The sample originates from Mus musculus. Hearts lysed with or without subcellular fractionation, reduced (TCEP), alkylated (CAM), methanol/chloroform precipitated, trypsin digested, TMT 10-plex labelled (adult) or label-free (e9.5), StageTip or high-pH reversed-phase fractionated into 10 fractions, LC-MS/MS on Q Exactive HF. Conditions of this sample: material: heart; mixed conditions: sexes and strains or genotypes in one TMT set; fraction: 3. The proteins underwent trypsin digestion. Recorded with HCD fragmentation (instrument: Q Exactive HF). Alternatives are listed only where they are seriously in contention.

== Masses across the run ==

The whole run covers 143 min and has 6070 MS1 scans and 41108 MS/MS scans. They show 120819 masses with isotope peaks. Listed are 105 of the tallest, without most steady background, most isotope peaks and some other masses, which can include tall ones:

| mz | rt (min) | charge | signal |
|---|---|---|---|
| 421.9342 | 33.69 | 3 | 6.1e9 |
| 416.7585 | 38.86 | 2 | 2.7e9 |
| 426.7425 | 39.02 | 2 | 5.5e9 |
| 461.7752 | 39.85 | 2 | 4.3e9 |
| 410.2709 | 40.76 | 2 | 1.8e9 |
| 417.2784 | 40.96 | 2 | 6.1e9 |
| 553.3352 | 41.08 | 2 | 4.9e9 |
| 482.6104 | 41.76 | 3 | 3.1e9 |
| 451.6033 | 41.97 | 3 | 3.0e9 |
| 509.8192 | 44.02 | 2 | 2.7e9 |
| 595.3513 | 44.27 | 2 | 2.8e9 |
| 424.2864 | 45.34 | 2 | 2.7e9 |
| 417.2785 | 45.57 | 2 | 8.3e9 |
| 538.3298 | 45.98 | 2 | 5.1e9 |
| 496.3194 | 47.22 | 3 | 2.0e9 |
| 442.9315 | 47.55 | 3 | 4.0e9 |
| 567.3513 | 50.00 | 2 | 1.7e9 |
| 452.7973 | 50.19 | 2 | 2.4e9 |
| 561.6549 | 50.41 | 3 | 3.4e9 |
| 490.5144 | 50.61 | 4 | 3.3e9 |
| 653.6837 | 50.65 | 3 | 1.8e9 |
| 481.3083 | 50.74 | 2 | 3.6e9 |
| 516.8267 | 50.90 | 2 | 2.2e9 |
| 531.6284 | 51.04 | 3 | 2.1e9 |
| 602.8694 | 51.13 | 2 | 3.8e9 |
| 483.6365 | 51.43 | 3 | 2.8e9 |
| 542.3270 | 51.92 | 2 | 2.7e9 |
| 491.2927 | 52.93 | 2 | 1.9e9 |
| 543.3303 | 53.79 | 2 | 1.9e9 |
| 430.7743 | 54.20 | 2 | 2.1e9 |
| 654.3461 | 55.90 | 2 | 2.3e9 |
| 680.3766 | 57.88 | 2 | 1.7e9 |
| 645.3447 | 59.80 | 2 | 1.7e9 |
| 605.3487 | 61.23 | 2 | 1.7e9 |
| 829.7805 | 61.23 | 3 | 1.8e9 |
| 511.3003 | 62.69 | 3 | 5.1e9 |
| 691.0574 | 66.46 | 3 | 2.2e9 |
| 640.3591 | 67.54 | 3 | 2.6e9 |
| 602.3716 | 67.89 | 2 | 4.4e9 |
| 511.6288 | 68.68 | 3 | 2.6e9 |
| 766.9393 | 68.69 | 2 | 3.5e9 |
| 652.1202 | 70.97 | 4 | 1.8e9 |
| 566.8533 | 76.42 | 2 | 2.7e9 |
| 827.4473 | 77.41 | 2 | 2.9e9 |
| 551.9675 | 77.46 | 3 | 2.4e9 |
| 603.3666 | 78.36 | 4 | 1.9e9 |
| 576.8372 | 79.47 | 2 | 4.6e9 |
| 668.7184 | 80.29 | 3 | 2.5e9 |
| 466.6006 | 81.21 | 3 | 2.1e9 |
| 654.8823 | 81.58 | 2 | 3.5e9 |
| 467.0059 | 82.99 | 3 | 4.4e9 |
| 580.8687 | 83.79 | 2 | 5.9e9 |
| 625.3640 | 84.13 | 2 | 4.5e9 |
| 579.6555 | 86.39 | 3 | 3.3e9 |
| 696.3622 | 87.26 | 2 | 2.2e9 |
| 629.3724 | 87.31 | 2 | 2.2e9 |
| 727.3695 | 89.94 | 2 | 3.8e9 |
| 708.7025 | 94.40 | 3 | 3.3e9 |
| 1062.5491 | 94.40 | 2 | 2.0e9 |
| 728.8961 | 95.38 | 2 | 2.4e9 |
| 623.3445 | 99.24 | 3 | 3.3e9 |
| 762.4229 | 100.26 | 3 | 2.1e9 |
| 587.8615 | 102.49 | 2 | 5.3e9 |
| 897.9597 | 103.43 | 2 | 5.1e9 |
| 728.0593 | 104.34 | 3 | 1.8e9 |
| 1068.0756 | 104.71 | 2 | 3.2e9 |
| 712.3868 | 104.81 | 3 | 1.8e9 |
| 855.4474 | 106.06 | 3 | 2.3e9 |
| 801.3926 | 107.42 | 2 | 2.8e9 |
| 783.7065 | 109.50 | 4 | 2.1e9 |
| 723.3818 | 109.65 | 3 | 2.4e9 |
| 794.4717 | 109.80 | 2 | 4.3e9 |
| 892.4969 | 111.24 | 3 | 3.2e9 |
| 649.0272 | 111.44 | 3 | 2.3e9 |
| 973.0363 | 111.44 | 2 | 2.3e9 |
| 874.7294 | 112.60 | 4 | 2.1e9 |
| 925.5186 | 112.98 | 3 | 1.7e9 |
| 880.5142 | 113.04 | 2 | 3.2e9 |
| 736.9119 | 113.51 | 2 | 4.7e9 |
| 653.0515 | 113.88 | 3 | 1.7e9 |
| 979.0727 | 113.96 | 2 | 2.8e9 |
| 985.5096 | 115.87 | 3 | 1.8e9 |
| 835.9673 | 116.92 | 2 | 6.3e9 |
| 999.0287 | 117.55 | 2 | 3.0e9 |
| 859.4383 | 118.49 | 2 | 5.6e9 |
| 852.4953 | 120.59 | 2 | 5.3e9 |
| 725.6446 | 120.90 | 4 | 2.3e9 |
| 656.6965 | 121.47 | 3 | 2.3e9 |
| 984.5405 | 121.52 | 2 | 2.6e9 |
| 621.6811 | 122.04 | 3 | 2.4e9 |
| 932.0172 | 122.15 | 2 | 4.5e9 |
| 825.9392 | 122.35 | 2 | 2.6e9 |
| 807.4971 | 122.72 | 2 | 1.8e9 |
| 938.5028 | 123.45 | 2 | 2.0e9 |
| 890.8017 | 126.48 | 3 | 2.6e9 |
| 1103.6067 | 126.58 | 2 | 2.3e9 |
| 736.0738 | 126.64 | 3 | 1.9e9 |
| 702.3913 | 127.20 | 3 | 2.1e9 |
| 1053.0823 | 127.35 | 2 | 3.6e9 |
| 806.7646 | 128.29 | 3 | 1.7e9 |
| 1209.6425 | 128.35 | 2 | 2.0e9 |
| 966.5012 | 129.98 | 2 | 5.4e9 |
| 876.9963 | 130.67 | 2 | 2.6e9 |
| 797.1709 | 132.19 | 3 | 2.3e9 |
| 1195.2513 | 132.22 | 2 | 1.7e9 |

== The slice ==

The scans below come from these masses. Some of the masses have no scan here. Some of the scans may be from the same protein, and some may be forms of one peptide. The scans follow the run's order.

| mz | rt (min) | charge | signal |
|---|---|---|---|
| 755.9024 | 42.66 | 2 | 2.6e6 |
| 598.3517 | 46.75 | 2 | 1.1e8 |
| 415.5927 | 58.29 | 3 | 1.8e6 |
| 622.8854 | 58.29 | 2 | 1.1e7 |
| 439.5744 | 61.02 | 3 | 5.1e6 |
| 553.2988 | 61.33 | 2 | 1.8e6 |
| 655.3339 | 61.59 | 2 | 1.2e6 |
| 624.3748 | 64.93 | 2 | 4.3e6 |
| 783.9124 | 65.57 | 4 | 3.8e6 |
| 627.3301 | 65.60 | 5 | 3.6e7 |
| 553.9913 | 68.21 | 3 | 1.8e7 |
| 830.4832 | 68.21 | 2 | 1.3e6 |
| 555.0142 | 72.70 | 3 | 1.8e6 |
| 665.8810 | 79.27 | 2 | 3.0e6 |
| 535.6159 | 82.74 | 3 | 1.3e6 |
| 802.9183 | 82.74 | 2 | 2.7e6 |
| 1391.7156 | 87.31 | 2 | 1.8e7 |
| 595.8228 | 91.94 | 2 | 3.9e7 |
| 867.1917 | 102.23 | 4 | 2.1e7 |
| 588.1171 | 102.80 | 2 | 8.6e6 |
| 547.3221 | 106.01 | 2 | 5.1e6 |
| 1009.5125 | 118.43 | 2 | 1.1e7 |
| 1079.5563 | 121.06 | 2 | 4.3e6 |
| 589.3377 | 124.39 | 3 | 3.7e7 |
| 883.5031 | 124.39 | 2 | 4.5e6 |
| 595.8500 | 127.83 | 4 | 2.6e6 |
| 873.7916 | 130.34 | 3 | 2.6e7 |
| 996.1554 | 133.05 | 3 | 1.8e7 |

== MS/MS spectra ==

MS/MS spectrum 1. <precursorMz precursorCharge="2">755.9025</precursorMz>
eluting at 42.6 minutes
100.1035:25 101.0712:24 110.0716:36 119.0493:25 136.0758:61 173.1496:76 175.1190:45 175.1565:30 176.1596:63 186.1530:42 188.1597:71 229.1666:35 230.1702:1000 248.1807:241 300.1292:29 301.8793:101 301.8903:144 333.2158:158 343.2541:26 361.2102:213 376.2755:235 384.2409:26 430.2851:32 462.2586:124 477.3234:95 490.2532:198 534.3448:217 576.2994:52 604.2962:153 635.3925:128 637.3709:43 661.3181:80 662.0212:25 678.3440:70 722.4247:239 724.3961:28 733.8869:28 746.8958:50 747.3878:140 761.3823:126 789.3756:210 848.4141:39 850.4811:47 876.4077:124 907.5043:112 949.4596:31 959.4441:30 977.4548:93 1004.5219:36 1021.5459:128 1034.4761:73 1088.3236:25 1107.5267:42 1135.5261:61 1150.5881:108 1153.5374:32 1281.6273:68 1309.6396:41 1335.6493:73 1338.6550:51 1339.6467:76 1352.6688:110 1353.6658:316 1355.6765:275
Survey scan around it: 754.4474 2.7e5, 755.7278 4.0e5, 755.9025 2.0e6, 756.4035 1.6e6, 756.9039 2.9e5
Peaks accounted for: y1 +K(tmt) (376.2755); y2 +T (477.3234); y3 +G (534.3448); y4 +T (635.3925); y5 +S (722.4247); y6 +Q (850.4811); y7 +G (907.5043); y8 +N (1021.5459); y9 +E (1150.5881); b1 +(tmt)-M (361.2102); b2 +E (490.2532); b3 +N (604.2962); b4 +G (661.3181); b5 +Q (789.3756); b6 +S (876.4077); b7 +T (977.4548); b8 +G (1034.4761); b9 +T (1135.5261); y8-NH3 (1004.5219); b7-H2O (959.4441); a1 (333.2158); a2 (462.2586); a3 (576.2994); a5 (761.3823); a6 (848.4141); a7 (949.4596); a9 (1107.5267); precursor-H2O^2 (746.8958); precursor-NH3^2 (747.3878); internal NGQ (300.1292); Q immonium (101.0712); intact tag (230.1702)
ID: (tmt)-MENGQSTGTK(tmt) - 99%

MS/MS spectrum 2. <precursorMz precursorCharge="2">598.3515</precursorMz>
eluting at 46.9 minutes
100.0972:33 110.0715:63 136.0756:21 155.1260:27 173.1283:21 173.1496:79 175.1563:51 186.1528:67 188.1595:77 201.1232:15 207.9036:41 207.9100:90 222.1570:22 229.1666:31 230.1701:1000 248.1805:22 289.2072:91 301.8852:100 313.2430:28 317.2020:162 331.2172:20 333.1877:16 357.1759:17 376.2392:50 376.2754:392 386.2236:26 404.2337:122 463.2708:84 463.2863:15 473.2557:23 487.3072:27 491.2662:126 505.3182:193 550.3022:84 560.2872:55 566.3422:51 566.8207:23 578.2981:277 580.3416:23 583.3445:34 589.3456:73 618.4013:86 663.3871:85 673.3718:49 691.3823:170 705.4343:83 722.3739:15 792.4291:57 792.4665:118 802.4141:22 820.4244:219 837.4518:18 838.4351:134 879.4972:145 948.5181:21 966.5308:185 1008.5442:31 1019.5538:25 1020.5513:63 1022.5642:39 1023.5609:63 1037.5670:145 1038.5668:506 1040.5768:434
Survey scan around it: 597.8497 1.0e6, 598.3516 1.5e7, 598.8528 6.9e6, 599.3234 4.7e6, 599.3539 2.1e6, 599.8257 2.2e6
Peaks accounted for: y1 +K(tmt) (376.2754); y4 +ELS (705.4343); y5 +S (792.4665); y6 +S (879.4972); b1 +(tmt)-S (317.2020); b2 +S (404.2337); b3 +S (491.2662); b6 +ELS (820.4244); b2-H2O (386.2236); b3-H2O (473.2557); b6-H2O (802.4141); a1 (289.2072); a2 (376.2392); a3 (463.2708); a6 (792.4291); precursor-H2O^2 (589.3456); intact tag (230.1701)
ID: (tmt)-SSSELSK(tmt) - 75%

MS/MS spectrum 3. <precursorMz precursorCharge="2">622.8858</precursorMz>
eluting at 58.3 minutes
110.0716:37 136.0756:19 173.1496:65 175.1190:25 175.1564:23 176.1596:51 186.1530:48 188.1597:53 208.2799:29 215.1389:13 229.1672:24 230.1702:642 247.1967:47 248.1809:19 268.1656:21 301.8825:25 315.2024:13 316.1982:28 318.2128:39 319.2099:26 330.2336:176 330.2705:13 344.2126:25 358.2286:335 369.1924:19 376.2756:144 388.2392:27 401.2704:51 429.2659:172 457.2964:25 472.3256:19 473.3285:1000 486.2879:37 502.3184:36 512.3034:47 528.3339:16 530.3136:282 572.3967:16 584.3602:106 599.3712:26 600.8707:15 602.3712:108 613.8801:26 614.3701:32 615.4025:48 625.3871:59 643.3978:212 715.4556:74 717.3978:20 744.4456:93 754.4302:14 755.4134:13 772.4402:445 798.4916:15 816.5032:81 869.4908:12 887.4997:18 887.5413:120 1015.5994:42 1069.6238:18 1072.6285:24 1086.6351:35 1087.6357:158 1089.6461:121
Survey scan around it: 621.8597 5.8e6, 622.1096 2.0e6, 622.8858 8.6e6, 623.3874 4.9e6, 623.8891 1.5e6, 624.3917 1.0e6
Peaks accounted for: y1 +K(tmt) (376.2756); y2 +P (473.3285); y3 +E (602.3712); y4 +L (715.4556); y5 +T (816.5032); y6 +A (887.5413); b1 +(tmt)-Q (358.2286); b2 +A (429.2659); b3 +T (530.3136); b4 +L (643.3978); b5 +E (772.4402); b6 +P (869.4908); y3-H2O (584.3602); y5-H2O (798.4916); b3-H2O (512.3034); b4-H2O (625.3871); b5-H2O (754.4302); b5-NH3 (755.4134); a1 (330.2336); a2 (401.2704); a3 (502.3184); a4 (615.4025); a5 (744.4456); precursor-H2O^2 (613.8801); precursor-NH3^2 (614.3701); internal TL (215.1389); intact tag (230.1702)
ID: (tmt)-QATLEPK(tmt) - 85%

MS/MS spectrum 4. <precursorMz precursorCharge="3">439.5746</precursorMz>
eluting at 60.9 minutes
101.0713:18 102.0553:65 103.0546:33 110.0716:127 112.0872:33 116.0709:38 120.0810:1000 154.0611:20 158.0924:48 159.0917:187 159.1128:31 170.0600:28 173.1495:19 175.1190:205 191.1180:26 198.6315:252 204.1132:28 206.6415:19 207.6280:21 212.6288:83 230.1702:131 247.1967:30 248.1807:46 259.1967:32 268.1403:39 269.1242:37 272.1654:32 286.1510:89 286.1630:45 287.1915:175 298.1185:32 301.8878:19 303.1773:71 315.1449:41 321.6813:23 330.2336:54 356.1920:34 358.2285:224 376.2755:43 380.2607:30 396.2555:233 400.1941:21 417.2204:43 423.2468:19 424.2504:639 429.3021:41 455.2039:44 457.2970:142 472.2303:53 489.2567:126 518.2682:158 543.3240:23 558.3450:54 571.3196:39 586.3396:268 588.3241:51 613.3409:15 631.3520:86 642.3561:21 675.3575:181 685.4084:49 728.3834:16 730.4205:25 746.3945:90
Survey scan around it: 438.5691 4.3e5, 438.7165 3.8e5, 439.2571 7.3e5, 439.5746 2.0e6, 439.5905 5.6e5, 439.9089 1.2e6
Peaks accounted for: y1 +R (175.1190); y2 +Q (303.1773); y3 +W (489.2567); y4 +V (588.3241); y5 +S (675.3575); y6 +A (746.3945); b1 +(tmt)-G (287.1915); b2 +H (424.2504); b2^2 (212.6288); b3 +F (571.3196); b3^2 (286.1630); b4 +A (642.3561); b4^2 (321.6813); y1-NH3 (158.0924); y2-NH3 (286.1510); y3-NH3 (472.2303); y6-H2O (728.3834); b5-H2O^2 (356.1920); a1 (259.1967); a2 (396.2555); a3 (543.3240); internal WQ (315.1449); Q immonium (101.0713); H immonium (110.0716); R-NH3 immonium (112.0872); F immonium (120.0810); W immonium (159.0917); intact tag (230.1702)
ID: (tmt)-GHFASVWQR - 99%
Likely interfering peptide: (tmt)-QVEVLTNQR (3+, m/z 439.26): y3 (417.2204); b2 (457.2970); y4 (518.2682); b3 (586.3396); y5 (631.3520); b4 (685.4084); y6 (730.4205)

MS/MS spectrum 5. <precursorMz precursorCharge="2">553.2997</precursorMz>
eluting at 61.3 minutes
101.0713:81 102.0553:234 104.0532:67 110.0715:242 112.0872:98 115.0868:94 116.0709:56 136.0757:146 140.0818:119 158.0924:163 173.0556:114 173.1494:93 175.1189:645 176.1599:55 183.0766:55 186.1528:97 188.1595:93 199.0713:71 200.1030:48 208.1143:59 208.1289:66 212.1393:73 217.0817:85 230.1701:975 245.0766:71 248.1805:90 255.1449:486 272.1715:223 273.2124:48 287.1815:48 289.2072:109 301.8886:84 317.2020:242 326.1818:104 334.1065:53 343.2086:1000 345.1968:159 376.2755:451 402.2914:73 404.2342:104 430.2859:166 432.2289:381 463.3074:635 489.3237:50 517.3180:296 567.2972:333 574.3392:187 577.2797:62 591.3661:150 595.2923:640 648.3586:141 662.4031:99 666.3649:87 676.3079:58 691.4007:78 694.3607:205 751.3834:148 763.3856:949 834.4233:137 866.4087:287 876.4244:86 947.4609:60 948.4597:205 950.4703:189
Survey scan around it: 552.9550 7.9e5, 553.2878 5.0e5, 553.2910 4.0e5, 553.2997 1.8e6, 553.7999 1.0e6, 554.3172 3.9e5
Peaks accounted for: y1 +R (175.1189); y2 +P (272.1715); y3 +A (343.2086); y6 +SMD (676.3079); b1 +(tmt)-S (317.2020); b2 +L (430.2859); b3 +S (517.3180); b4 +M (648.3586); b5 +D (763.3856); b6 +A (834.4233); y1-NH3 (158.0924); y2-NH3 (255.1449); y3-NH3 (326.1818); a1 (289.2072); a2 (402.2914); a3 (489.3237); internal SMD (334.1065); M immonium (104.0532); R-NH3 immonium (112.0872); intact tag (230.1701)
ID: (tmt)-SLSMDAPR - 99%

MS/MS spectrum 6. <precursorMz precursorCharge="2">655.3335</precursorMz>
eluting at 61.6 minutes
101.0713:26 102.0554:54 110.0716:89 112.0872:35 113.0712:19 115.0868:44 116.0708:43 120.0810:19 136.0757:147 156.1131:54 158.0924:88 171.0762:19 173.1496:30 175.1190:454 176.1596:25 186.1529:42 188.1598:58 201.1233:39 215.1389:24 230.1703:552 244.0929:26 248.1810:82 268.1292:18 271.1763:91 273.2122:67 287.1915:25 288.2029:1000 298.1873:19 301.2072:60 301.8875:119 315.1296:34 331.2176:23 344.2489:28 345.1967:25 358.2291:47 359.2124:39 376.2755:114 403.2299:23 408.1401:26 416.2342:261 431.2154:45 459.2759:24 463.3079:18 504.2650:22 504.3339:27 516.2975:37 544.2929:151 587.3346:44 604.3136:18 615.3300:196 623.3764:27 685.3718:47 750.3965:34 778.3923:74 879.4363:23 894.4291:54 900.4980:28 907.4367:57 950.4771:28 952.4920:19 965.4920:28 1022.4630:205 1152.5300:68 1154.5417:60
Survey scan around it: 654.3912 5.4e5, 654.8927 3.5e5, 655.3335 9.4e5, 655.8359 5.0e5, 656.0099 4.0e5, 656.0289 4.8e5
Peaks accounted for: y1 +R (175.1190); y2 +I (288.2029); y3 +D (403.2299); y7 (894.4291); b1 +(tmt)-A (301.2072); b2 +D (416.2342); b3 +Q (544.2929); b4 +A (615.3300); b5 +Y (778.3923); b6 +E (907.4367); b7 +D (1022.4630); y1-NH3 (158.0924); y2-NH3 (271.1763); a1 (273.2122); a3 (516.2975); a4 (587.3346); a5 (750.3965); a6 (879.4363); internal DQ (244.0929); internal DQA (315.1296); internal YED (408.1401); Q immonium (101.0713); E immonium (102.0554); R-NH3 immonium (112.0872); Y immonium (136.0757); intact tag (230.1703)
ID: (tmt)-ADQAYEDIR - 99%

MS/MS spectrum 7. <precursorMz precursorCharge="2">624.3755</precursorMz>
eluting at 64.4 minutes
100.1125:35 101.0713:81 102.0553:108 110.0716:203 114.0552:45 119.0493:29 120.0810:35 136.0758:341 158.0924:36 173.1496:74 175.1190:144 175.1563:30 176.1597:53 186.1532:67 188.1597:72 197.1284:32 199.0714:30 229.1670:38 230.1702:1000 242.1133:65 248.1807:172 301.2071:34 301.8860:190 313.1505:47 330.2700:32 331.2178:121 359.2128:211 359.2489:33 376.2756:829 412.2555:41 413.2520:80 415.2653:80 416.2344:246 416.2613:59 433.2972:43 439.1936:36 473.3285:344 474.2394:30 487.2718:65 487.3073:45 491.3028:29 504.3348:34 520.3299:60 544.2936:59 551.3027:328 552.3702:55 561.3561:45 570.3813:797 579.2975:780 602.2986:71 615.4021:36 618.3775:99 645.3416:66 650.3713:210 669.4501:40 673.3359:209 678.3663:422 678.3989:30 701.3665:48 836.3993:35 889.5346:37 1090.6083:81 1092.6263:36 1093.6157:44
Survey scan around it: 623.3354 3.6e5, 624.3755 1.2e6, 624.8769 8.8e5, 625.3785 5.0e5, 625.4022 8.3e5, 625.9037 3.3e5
Peaks accounted for: y1 +K(tmt) (376.2756); y2 +P (473.3285); y3 +P (570.3813); y4 +V (669.4501); y6 +GY (889.5346); b1 +(tmt)-E (359.2128); b2 +G (416.2344); b3 +Y (579.2975); b4 +V (678.3663); y1-NH3 (359.2489); y3-H2O (552.3702); a1 (331.2178); a3 (551.3027); a4 (650.3713); internal VP (197.1284); E immonium (102.0553); Y immonium (136.0758); intact tag (230.1702)
ID: (tmt)-EGYVPPK(tmt) - 99%

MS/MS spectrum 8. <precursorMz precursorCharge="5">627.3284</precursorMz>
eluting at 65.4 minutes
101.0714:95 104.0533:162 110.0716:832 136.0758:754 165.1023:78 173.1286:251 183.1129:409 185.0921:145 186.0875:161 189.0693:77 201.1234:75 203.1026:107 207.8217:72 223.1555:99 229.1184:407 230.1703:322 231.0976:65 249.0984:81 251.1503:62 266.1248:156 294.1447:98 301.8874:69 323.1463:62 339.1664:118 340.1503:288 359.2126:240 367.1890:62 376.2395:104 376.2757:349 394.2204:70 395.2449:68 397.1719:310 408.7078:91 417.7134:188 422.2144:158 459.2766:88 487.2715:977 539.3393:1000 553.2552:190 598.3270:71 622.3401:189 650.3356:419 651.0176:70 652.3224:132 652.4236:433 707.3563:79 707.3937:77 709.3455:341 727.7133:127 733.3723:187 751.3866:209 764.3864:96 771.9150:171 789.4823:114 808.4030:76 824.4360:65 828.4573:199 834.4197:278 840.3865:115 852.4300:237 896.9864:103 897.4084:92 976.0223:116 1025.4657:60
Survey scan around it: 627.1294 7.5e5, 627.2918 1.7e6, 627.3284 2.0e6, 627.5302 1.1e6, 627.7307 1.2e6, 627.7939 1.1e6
Peaks accounted for: y1 +K(tmt) (376.2757); y2 +Y (539.3393); y3 +I (652.4236); y4 +H (789.4823); y4^2 (395.2449); y5^2 +Q (459.2766); y9^2 (707.3937); y10^2 +E (771.9150); y11^2 +I (828.4573); y12^2 +H (896.9864); y12^3 (598.3270); y14^2 +GT (976.0223); y14^3 (651.0176); y16^3 +TE (727.7133); b1 +(tmt)-E (359.2126); b2 +Q (487.2715); b3 +Y (650.3356); b4 +T (751.3866); b5 +T (852.4300); b4-H2O (733.3723); b5-H2O (834.4197); a3 (622.3401); a5 (824.4360); internal TV-CO (173.1286); internal TV-H2O (183.1129); internal TT-H2O (185.0921); internal TV (201.1234); internal TT (203.1026); internal HI-CO (223.1555); internal TE (231.0976); internal HI (251.1503); internal QH (266.1248); Q immonium (101.0714); H immonium (110.0716); Y immonium (136.0758); intact tag (230.1703)
ID: (tmt)-EQYTTVTEGTHIERPENQHIYK(tmt) as its M+1 isotope - 99%

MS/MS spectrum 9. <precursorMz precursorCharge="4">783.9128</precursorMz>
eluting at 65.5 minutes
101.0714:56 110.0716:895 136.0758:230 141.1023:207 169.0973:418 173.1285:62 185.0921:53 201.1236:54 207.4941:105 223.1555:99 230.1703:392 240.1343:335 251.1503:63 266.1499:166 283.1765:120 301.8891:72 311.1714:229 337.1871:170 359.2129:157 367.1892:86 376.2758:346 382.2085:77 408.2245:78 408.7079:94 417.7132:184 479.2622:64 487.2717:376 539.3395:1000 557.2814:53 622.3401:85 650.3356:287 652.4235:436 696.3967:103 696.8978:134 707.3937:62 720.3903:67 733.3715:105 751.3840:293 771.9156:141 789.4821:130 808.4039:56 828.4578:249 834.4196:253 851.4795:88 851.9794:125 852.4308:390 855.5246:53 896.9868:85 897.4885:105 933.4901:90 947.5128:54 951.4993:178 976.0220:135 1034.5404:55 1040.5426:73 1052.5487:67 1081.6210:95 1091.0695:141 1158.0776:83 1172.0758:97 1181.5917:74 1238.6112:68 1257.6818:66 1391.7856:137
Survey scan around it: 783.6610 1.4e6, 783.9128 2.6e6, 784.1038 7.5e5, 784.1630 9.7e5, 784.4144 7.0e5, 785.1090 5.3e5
Peaks accounted for: y1 +K(tmt) (376.2758); y2 +Y (539.3395); y3 +I (652.4235); y4 +H (789.4821); y8 (1257.6818); y9^2 +R (707.3937); y10^2 +E (771.9156); y11^2 +I (828.4578); y12^2 +H (896.9868); y13^2 +T (947.5128); y14^2 +G (976.0220); y15^2 +E (1040.5426); y16^2 +T (1091.0695); b1 +(tmt)-E (359.2129); b2 +Q (487.2717); b3 +Y (650.3356); b4 +T (751.3840); b5 +T (852.4308); b6 +V (951.4993); b7 +T (1052.5487); b8 +E (1181.5917); b9 +G (1238.6112); b18^2 (1172.0758); b4-H2O (733.3715); b5-H2O (834.4196); b6-H2O (933.4901); b7-H2O (1034.5404); a3 (622.3401); internal TV-CO (173.1285); internal TV (201.1236); internal HI-CO (223.1555); internal HI (251.1503); Q immonium (101.0714); H immonium (110.0716); Y immonium (136.0758); intact tag (230.1703); y12^2 13C (897.4885)
ID: (tmt)-EQYTTVTEGTHIERPENQHIYK(tmt) as its M+1 isotope - 99%

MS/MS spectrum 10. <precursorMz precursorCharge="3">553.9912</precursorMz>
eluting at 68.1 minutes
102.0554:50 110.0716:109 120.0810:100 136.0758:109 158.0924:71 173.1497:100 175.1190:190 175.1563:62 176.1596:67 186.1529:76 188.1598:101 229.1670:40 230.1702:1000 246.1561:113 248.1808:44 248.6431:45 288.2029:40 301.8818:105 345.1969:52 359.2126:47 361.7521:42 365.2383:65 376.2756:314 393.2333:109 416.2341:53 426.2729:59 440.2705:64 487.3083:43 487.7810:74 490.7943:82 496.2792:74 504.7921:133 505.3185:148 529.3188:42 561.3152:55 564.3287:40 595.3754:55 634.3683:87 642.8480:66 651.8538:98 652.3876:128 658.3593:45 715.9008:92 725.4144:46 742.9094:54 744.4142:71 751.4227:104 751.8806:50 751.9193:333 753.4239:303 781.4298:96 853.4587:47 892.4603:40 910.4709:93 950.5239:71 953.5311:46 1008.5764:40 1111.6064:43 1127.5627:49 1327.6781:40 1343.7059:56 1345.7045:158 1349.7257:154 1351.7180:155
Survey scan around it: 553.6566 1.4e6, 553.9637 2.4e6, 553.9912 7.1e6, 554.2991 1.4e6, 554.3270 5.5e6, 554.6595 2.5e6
Peaks accounted for: y1 +K(tmt) (376.2756); y2 +E (505.3185); y3 +F (652.3876); y4 +E (781.4298); y5 +E (910.4709); y6^2 +K(tmt) (634.3683); b1 +(tmt)-Y (393.2333); b3^2 +K(tmt)E (440.2705); b4 +E (1008.5764); b4^2 (504.7921); b6^2 +FE (642.8480); y2-H2O (487.3083); y5-H2O (892.4603); b4-NH3^2 (496.2792); a1 (365.2383); E immonium (102.0554); F immonium (120.0810); Y immonium (136.0758); intact tag (230.1702)
ID: (tmt)-YK(tmt)EEFEK(tmt) - 99%

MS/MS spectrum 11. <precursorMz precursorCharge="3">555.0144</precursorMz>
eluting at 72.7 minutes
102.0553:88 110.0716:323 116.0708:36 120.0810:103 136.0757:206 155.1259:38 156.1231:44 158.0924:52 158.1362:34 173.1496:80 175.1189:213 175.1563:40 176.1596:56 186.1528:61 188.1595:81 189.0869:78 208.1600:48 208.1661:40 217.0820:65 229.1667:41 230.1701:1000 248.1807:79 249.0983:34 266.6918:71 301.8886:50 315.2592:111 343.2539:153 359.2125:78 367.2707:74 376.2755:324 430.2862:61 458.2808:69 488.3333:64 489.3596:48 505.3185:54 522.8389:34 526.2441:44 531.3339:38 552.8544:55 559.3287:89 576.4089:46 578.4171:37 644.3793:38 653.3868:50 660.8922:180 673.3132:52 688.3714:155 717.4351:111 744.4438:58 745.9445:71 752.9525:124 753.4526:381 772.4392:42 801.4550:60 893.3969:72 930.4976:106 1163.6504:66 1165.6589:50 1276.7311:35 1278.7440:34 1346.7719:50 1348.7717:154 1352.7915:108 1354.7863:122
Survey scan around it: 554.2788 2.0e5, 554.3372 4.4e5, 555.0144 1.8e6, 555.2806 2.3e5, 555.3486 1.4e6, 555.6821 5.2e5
Peaks accounted for: y1 +K(tmt) (376.2755); y2^2 +K(tmt) (367.2707); y4^2 +IE (488.3333); y5^2 +E (552.8544); y7^2 +SE (660.8922); b1 +(tmt)-L (343.2539); b2 +S (430.2862); b3 +E (559.3287); b4 +E (688.3714); b5 +I (801.4550); b6 +E (930.4976); b7^2 +K(tmt) (644.3793); a1 (315.2592); a3 (531.3339); E immonium (102.0553); intact tag (230.1701)
ID: (tmt)-LSEEIEK(tmt)K(tmt) - 99%

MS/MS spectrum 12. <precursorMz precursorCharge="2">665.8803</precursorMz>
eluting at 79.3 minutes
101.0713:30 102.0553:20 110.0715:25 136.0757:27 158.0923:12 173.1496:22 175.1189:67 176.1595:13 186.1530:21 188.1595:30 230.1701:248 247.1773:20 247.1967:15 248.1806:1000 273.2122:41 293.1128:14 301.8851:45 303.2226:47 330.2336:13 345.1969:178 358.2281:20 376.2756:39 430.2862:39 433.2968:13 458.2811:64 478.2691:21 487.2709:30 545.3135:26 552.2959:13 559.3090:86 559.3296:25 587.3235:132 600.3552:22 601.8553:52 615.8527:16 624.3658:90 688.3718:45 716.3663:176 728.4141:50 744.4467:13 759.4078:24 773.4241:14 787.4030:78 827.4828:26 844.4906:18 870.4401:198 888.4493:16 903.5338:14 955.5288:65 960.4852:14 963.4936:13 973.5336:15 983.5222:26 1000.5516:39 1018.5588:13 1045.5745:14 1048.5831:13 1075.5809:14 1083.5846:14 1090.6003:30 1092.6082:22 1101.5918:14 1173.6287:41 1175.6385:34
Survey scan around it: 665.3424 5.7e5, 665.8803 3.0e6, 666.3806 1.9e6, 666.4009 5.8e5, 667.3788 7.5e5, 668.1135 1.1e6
Peaks accounted for: y1 +R (175.1189); y7 (844.4906); y8 +E (973.5336); b1 +(tmt)-Q (358.2281); b2 +E (487.2709); b3 +L (600.3552); b4 +Q (728.4141); b5 +V (827.4828); y1-NH3 (158.0923); y8-H2O (955.5288); y8-H2O^2 (478.2691); a1 (330.2336); Q immonium (101.0713); E immonium (102.0553); intact tag (230.1701)
ID: (tmt)-QELQVLSER - 85%

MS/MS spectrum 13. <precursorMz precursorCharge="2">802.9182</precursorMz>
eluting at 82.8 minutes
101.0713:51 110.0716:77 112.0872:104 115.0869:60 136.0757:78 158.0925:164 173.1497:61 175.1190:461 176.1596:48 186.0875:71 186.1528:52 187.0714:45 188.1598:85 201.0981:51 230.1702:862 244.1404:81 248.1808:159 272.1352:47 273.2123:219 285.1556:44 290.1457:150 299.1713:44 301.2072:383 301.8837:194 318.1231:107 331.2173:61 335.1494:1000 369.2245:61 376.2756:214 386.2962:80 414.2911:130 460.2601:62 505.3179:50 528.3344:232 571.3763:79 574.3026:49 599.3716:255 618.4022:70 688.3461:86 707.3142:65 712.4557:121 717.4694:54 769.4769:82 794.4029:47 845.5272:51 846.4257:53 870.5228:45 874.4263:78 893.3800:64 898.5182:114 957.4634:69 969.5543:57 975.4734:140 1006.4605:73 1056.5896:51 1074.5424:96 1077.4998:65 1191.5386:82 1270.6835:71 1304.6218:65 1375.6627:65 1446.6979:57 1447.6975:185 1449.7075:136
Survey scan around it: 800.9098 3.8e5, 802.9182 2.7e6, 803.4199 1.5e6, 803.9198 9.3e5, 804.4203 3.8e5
Peaks accounted for: y1 +R (175.1190); y2 +C(cam) (335.1494); y6 (707.3142); y8 +GE (893.3800); y9 +L (1006.4605); y10 +A (1077.4998); y11 +N (1191.5386); y12 +I (1304.6218); b1 +(tmt)-A (301.2072); b2 +I (414.2911); b3 +N (528.3344); b4 +A (599.3716); b5 +L (712.4557); b6 +G (769.4769); b7 +E (898.5182); b8 +A (969.5543); b9 +S (1056.5896); b11 +VD (1270.6835); y1-NH3 (158.0925); y2-NH3 (318.1231); a1 (273.2123); a2 (386.2962); a4 (571.3763); a7 (870.5228); precursor-NH3^2 (794.4029); internal NA (186.0875); internal GE (187.0714); internal INA (299.1713); R-NH3 immonium (112.0872); intact tag (230.1702)
ID: (tmt)-AINALGEASVDC(cam)R - 99%

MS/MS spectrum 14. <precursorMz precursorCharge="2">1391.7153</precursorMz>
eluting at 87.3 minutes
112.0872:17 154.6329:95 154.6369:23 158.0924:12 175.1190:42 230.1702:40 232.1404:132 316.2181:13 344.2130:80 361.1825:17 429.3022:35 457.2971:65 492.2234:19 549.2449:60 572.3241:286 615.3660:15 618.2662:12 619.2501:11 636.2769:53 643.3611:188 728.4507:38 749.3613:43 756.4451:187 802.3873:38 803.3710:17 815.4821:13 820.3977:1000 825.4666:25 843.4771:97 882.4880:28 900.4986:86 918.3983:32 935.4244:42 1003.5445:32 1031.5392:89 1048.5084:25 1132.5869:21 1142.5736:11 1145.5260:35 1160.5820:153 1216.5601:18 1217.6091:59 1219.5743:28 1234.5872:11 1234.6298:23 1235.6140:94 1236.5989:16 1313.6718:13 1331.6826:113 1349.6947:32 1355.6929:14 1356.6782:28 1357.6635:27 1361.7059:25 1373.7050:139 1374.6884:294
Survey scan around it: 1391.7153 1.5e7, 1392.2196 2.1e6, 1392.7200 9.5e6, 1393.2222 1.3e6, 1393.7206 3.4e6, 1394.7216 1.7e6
Peaks accounted for: -
ID: no peptide assigned

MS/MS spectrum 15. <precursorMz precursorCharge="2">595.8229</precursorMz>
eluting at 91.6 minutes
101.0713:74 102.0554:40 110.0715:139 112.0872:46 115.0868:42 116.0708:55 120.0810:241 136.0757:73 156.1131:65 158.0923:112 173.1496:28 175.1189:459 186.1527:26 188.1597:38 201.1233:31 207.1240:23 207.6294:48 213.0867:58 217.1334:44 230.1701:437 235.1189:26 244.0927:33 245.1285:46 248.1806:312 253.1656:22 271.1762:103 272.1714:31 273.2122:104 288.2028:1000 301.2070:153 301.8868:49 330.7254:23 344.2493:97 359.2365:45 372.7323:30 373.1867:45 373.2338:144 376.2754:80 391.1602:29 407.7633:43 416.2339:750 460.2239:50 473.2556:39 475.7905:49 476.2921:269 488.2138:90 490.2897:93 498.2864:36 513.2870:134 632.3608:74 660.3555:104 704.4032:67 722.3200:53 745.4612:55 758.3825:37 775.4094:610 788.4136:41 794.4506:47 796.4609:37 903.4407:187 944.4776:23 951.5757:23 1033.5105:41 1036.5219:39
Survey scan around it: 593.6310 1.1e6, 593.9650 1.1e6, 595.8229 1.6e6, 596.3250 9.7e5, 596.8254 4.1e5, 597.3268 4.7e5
Peaks accounted for: y1 +R (175.1189); y2 +L (288.2028); y6 (775.4094); b1 +(tmt)-A (301.2070); b2 +D (416.2339); b3 +P (513.2870); b4 +F (660.3555); b5 +Q (788.4136); b6 +D (903.4407); y1-NH3 (158.0923); y2-NH3 (271.1762); y6-NH3 (758.3825); a1 (273.2122); a4 (632.3608); internal DP (213.0867); internal PF-CO (217.1334); internal QD (244.0927); internal PF (245.1285); internal PFQ (373.1867); internal FQD (391.1602); internal DPFQ (488.2138); Q immonium (101.0713); R-NH3 immonium (112.0872); F immonium (120.0810); intact tag (230.1701)
ID: (tmt)-ADPFQDLR - 99%

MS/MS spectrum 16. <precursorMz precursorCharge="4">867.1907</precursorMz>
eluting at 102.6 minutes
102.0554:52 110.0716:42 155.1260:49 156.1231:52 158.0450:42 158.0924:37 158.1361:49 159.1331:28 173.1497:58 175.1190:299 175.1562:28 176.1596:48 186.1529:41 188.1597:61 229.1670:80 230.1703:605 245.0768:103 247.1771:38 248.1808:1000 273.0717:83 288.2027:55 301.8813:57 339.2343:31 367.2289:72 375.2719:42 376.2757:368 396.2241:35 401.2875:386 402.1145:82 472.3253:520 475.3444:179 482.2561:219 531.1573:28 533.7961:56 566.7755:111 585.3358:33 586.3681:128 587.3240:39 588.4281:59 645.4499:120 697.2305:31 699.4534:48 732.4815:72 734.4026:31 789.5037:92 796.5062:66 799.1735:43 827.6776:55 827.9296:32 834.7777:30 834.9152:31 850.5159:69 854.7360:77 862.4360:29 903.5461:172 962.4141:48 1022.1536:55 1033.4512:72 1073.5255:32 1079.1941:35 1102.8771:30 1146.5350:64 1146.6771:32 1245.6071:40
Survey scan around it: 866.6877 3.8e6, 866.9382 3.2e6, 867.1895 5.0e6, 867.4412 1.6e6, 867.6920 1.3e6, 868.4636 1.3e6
Peaks accounted for: -
ID: unassigned

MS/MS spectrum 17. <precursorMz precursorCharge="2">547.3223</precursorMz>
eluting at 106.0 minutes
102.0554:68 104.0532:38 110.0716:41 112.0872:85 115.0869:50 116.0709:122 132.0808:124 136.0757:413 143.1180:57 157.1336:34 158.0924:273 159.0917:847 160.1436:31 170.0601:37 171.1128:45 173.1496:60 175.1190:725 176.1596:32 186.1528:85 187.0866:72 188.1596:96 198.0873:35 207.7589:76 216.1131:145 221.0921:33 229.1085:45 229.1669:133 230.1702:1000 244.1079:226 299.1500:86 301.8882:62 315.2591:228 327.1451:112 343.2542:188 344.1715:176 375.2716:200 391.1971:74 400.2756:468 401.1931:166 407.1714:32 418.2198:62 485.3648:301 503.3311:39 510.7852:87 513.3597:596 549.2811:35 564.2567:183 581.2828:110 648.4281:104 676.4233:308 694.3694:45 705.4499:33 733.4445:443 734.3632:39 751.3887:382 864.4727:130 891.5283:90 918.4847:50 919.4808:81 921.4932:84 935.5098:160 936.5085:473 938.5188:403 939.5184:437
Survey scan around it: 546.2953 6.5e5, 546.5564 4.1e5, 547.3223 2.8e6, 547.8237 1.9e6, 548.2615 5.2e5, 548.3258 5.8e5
Peaks accounted for: y1 +R (175.1190); y3 +GW (418.2198); y4 +Y (581.2828); y5 +I (694.3694); y6 +G (751.3887); b1 +(tmt)-I (343.2542); b2 +G (400.2756); b3 +I (513.3597); b4 +Y (676.4233); b5 +G (733.4445); y1-NH3 (158.0924); y2-NH3 (344.1715); y3-NH3 (401.1931); y4-NH3 (564.2567); y6-NH3 (734.3632); a1 (315.2591); a3 (485.3648); a4 (648.4281); a5 (705.4499); internal GI-CO (143.1180); internal GI (171.1128); internal GW-CO (216.1131); internal YG (221.0921); internal GW (244.1079); internal GIYG (391.1971); internal YGW (407.1714); R-NH3 immonium (112.0872); Y immonium (136.0757); W immonium (159.0917); intact tag (230.1702)
ID: (tmt)-IGIYGWR - 99%

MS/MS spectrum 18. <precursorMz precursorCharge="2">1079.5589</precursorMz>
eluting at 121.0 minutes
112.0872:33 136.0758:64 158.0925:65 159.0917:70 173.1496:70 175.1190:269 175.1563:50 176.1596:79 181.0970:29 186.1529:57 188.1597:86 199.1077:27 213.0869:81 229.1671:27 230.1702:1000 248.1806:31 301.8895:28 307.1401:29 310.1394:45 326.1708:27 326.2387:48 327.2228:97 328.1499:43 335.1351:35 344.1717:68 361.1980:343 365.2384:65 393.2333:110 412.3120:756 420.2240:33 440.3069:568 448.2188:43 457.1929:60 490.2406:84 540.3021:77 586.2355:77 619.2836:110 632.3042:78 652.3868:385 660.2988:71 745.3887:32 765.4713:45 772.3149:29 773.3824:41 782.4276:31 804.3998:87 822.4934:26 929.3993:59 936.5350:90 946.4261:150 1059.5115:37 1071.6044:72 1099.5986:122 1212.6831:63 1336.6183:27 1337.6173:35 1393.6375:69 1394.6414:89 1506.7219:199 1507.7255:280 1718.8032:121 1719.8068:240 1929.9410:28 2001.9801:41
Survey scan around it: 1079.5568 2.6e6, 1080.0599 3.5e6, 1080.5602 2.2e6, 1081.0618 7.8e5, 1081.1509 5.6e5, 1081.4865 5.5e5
Peaks accounted for: -
ID: not identified

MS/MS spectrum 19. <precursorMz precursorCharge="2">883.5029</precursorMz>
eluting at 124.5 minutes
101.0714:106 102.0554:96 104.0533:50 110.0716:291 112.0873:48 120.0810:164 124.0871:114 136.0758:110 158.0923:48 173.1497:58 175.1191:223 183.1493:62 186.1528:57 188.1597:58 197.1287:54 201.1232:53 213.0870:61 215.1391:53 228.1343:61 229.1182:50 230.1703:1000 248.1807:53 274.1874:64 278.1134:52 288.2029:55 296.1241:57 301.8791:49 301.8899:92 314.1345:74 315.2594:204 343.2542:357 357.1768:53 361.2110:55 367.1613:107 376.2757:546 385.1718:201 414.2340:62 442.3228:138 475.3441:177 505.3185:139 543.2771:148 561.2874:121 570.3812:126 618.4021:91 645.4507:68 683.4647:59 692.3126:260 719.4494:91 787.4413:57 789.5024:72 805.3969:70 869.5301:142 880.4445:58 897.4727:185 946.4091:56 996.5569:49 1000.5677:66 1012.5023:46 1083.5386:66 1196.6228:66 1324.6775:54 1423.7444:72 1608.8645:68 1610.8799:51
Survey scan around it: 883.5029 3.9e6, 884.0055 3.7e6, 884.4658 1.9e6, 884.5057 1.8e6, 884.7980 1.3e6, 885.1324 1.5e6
Peaks accounted for: y1 +R (175.1191); y7 (897.4727); y8 +D (1012.5023); y9 +A (1083.5386); y10 +L (1196.6228); y11 +Q (1324.6775); y12 +V (1423.7444); b1 +(tmt)-L (343.2542); b2 +V (442.3228); b3 +Q (570.3812); b4 +L (683.4647); b6 +AD (869.5301); b7 +M (1000.5677); y1-NH3 (158.0923); y7-NH3 (880.4445); b12-H2O^2 (787.4413); a1 (315.2594); Q immonium (101.0714); M immonium (104.0533); H immonium (110.0716); R-NH3 immonium (112.0873); intact tag (230.1703)
ID: (tmt)-LVQLADMLLNHNR - 99%

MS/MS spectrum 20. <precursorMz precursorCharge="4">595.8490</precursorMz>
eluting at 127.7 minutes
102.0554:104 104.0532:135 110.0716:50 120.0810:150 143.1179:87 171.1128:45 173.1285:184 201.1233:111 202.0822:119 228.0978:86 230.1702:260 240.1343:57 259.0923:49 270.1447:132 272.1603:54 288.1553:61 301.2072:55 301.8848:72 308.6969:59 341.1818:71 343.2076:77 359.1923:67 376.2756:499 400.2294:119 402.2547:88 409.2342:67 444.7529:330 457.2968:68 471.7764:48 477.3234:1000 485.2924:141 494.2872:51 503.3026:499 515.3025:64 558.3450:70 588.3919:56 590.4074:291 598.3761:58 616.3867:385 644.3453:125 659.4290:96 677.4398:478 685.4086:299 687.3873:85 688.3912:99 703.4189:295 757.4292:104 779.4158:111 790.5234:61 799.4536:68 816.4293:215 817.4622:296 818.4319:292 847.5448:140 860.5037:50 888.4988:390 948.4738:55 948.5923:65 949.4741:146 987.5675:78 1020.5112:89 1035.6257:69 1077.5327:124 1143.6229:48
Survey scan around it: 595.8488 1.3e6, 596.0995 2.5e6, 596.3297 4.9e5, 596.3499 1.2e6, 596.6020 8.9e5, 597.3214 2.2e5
Peaks accounted for: y1 +K(tmt) (376.2756); y2 +T (477.3234); y3 +L (590.4074); y4 +S (677.4398); y5 +L (790.5234); y6 +G (847.5448); y7 +T (948.5923); y8 +S (1035.6257); b1 +(tmt)-A (301.2072); b2 +T (402.2547); b3 +T (503.3026); b4 +L (616.3867); b5 +S (703.4189); b6 +N (817.4622); b7 +A (888.4988); b8 +V (987.5675); y4-H2O (659.4290); b3-H2O (485.2924); b4-H2O (598.3761); b5-H2O (685.4086); b6-H2O (799.4536); b10-H2O (1143.6229); a4 (588.3919); a7 (860.5037); internal AV-CO (143.1179); internal AV (171.1128); internal LS-CO (173.1285); internal LS (201.1233); internal SN (202.0822); internal SSL-H2O (270.1447); internal SLA (272.1603); internal SSL (288.1553); internal SSLA (359.1923); intact tag (230.1702)
ID: (tmt)-ATTLSNAVSSLASTGLSLTK(tmt) - 99%

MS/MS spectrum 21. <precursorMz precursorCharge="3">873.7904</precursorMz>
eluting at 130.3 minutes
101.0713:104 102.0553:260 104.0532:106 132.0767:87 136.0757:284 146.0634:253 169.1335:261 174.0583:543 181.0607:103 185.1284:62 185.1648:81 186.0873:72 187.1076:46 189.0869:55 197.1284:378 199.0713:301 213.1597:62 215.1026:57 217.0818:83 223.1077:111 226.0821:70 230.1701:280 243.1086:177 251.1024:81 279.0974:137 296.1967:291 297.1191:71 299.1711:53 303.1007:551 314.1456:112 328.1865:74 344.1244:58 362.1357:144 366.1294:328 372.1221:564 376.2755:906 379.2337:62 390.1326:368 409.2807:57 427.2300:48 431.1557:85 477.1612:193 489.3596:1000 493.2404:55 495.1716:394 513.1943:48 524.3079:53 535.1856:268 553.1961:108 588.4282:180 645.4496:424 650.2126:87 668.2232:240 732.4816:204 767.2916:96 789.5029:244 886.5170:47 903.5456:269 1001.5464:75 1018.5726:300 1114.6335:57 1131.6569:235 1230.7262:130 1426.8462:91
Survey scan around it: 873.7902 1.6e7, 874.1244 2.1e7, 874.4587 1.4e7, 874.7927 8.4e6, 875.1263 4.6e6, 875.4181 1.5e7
Peaks accounted for: y1 +K(tmt) (376.2755); y2 +I (489.3596); y3 +V (588.4282); y4 +G (645.4496); y5 +S (732.4816); y6 +G (789.5029); y7 +N (903.5456); y8 +D (1018.5726); y9 +I (1131.6569); y10 +V (1230.7262); y12 +PV (1426.8462); b1 +(ac)-M (174.0583); b2 +E (303.1007); b3 +S (390.1326); b4 +Y (553.1961); b5 +D (668.2232); b6 +V (767.2916); y7-NH3 (886.5170); y8-NH3 (1001.5464); y9-NH3 (1114.6335); b3-H2O (372.1221); b4-H2O (535.1856); b5-H2O (650.2126); a1 (146.0634); a3 (362.1357); internal PV-CO (169.1335); internal IA (185.1284); internal VI-CO (185.1648); internal AN (186.0873); internal DV-CO (187.1076); internal ES-CO (189.0869); internal PV (197.1284); internal ES-H2O (199.0713); internal VI (213.1597); internal DV (215.1026); internal ES (217.0818); internal SY-CO (223.1077); internal NQ (243.1086); internal SY (251.1024); internal YD (279.0974); internal PVV (296.1967); internal IAN (299.1711); internal ANQ (314.1456); internal DVI (328.1865); internal SYD (366.1294); internal PVVI (409.2807); internal IANQ (427.2300); internal ESYD (495.1716); internal PVVID (524.3079); Q immonium (101.0713); E immonium (102.0553); M immonium (104.0532); Y immonium (136.0757); intact tag (230.1701)
ID: (ac)-MESYDVIANQPVVIDNGSGVIK(tmt) - 99%

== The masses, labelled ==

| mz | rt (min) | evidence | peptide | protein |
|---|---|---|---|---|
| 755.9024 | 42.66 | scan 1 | (tmt)-MENGQSTGTK(tmt) | Puf60 |
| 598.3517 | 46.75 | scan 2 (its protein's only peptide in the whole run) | (tmt)-SSSELSK(tmt) (uncertain) | Scn8a, if the peptide is right (rests on one peptide) |
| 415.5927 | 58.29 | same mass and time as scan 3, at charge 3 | (tmt)-QATLEPK(tmt) | Jph2 |
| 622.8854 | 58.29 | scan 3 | (tmt)-QATLEPK(tmt) | Jph2 |
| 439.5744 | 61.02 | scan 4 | (tmt)-GHFASVWQR | Asph |
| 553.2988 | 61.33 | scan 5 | (tmt)-SLSMDAPR | Sgcg |
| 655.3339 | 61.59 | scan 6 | (tmt)-ADQAYEDIR | Coro6 |
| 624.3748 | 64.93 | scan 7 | (tmt)-EGYVPPK(tmt) | Coro6 |
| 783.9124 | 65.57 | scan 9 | (tmt)-EQYTTVTEGTHIERPENQHIYK(tmt) as its M+1 isotope | Sgcg |
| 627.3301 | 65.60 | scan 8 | (tmt)-EQYTTVTEGTHIERPENQHIYK(tmt) as its M+1 isotope | Sgcg |
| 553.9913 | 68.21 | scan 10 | (tmt)-YK(tmt)EEFEK(tmt) | Lasp1 |
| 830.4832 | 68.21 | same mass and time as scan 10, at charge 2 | (tmt)-YK(tmt)EEFEK(tmt) | Lasp1 |
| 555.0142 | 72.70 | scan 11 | (tmt)-LSEEIEK(tmt)K(tmt) | Triobp |
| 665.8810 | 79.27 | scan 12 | (tmt)-QELQVLSER | Triobp |
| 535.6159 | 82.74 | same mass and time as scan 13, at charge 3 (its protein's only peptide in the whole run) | (tmt)-AINALGEASVDC(cam)R | Mybphl (rests on one peptide) |
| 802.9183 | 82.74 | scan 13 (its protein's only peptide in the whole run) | (tmt)-AINALGEASVDC(cam)R | Mybphl (rests on one peptide) |
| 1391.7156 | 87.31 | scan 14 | unknown | - |
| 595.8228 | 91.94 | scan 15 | (tmt)-ADPFQDLR | Sgcg |
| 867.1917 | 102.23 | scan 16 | unknown | - |
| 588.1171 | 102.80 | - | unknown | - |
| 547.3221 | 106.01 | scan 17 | (tmt)-IGIYGWR | Sgcg |
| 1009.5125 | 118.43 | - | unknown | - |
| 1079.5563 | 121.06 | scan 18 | unknown | - |
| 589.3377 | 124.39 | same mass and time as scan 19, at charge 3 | (tmt)-LVQLADMLLNHNR | Mybbp1a |
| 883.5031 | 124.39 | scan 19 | (tmt)-LVQLADMLLNHNR | Mybbp1a |
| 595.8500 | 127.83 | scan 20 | (tmt)-ATTLSNAVSSLASTGLSLTK(tmt) | Picalm |
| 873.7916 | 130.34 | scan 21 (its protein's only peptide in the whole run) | (ac)-MESYDVIANQPVVIDNGSGVIK(tmt) | Actr1a (rests on one peptide) |
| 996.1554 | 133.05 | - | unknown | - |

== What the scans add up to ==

- Scans 5, 8, 9, 15 and 17: 4 peptides of Gamma-sarcoglycan (Sgcg, P82348). These scans cover residues 4-32, 186-193 and 200-207 of its 291 residues.
- Scans 6 and 7: 2 peptides of Coronin-6 (Coro6, Q920M5). These scans cover residues 21-29 and 393-399 of its 471 residues.
- Scans 11 and 12: 2 peptides of TRIO and F-actin-binding protein (Triobp, Q99KW3). These scans cover residues 1672-1679 and 1850-1858 of its 2014 residues.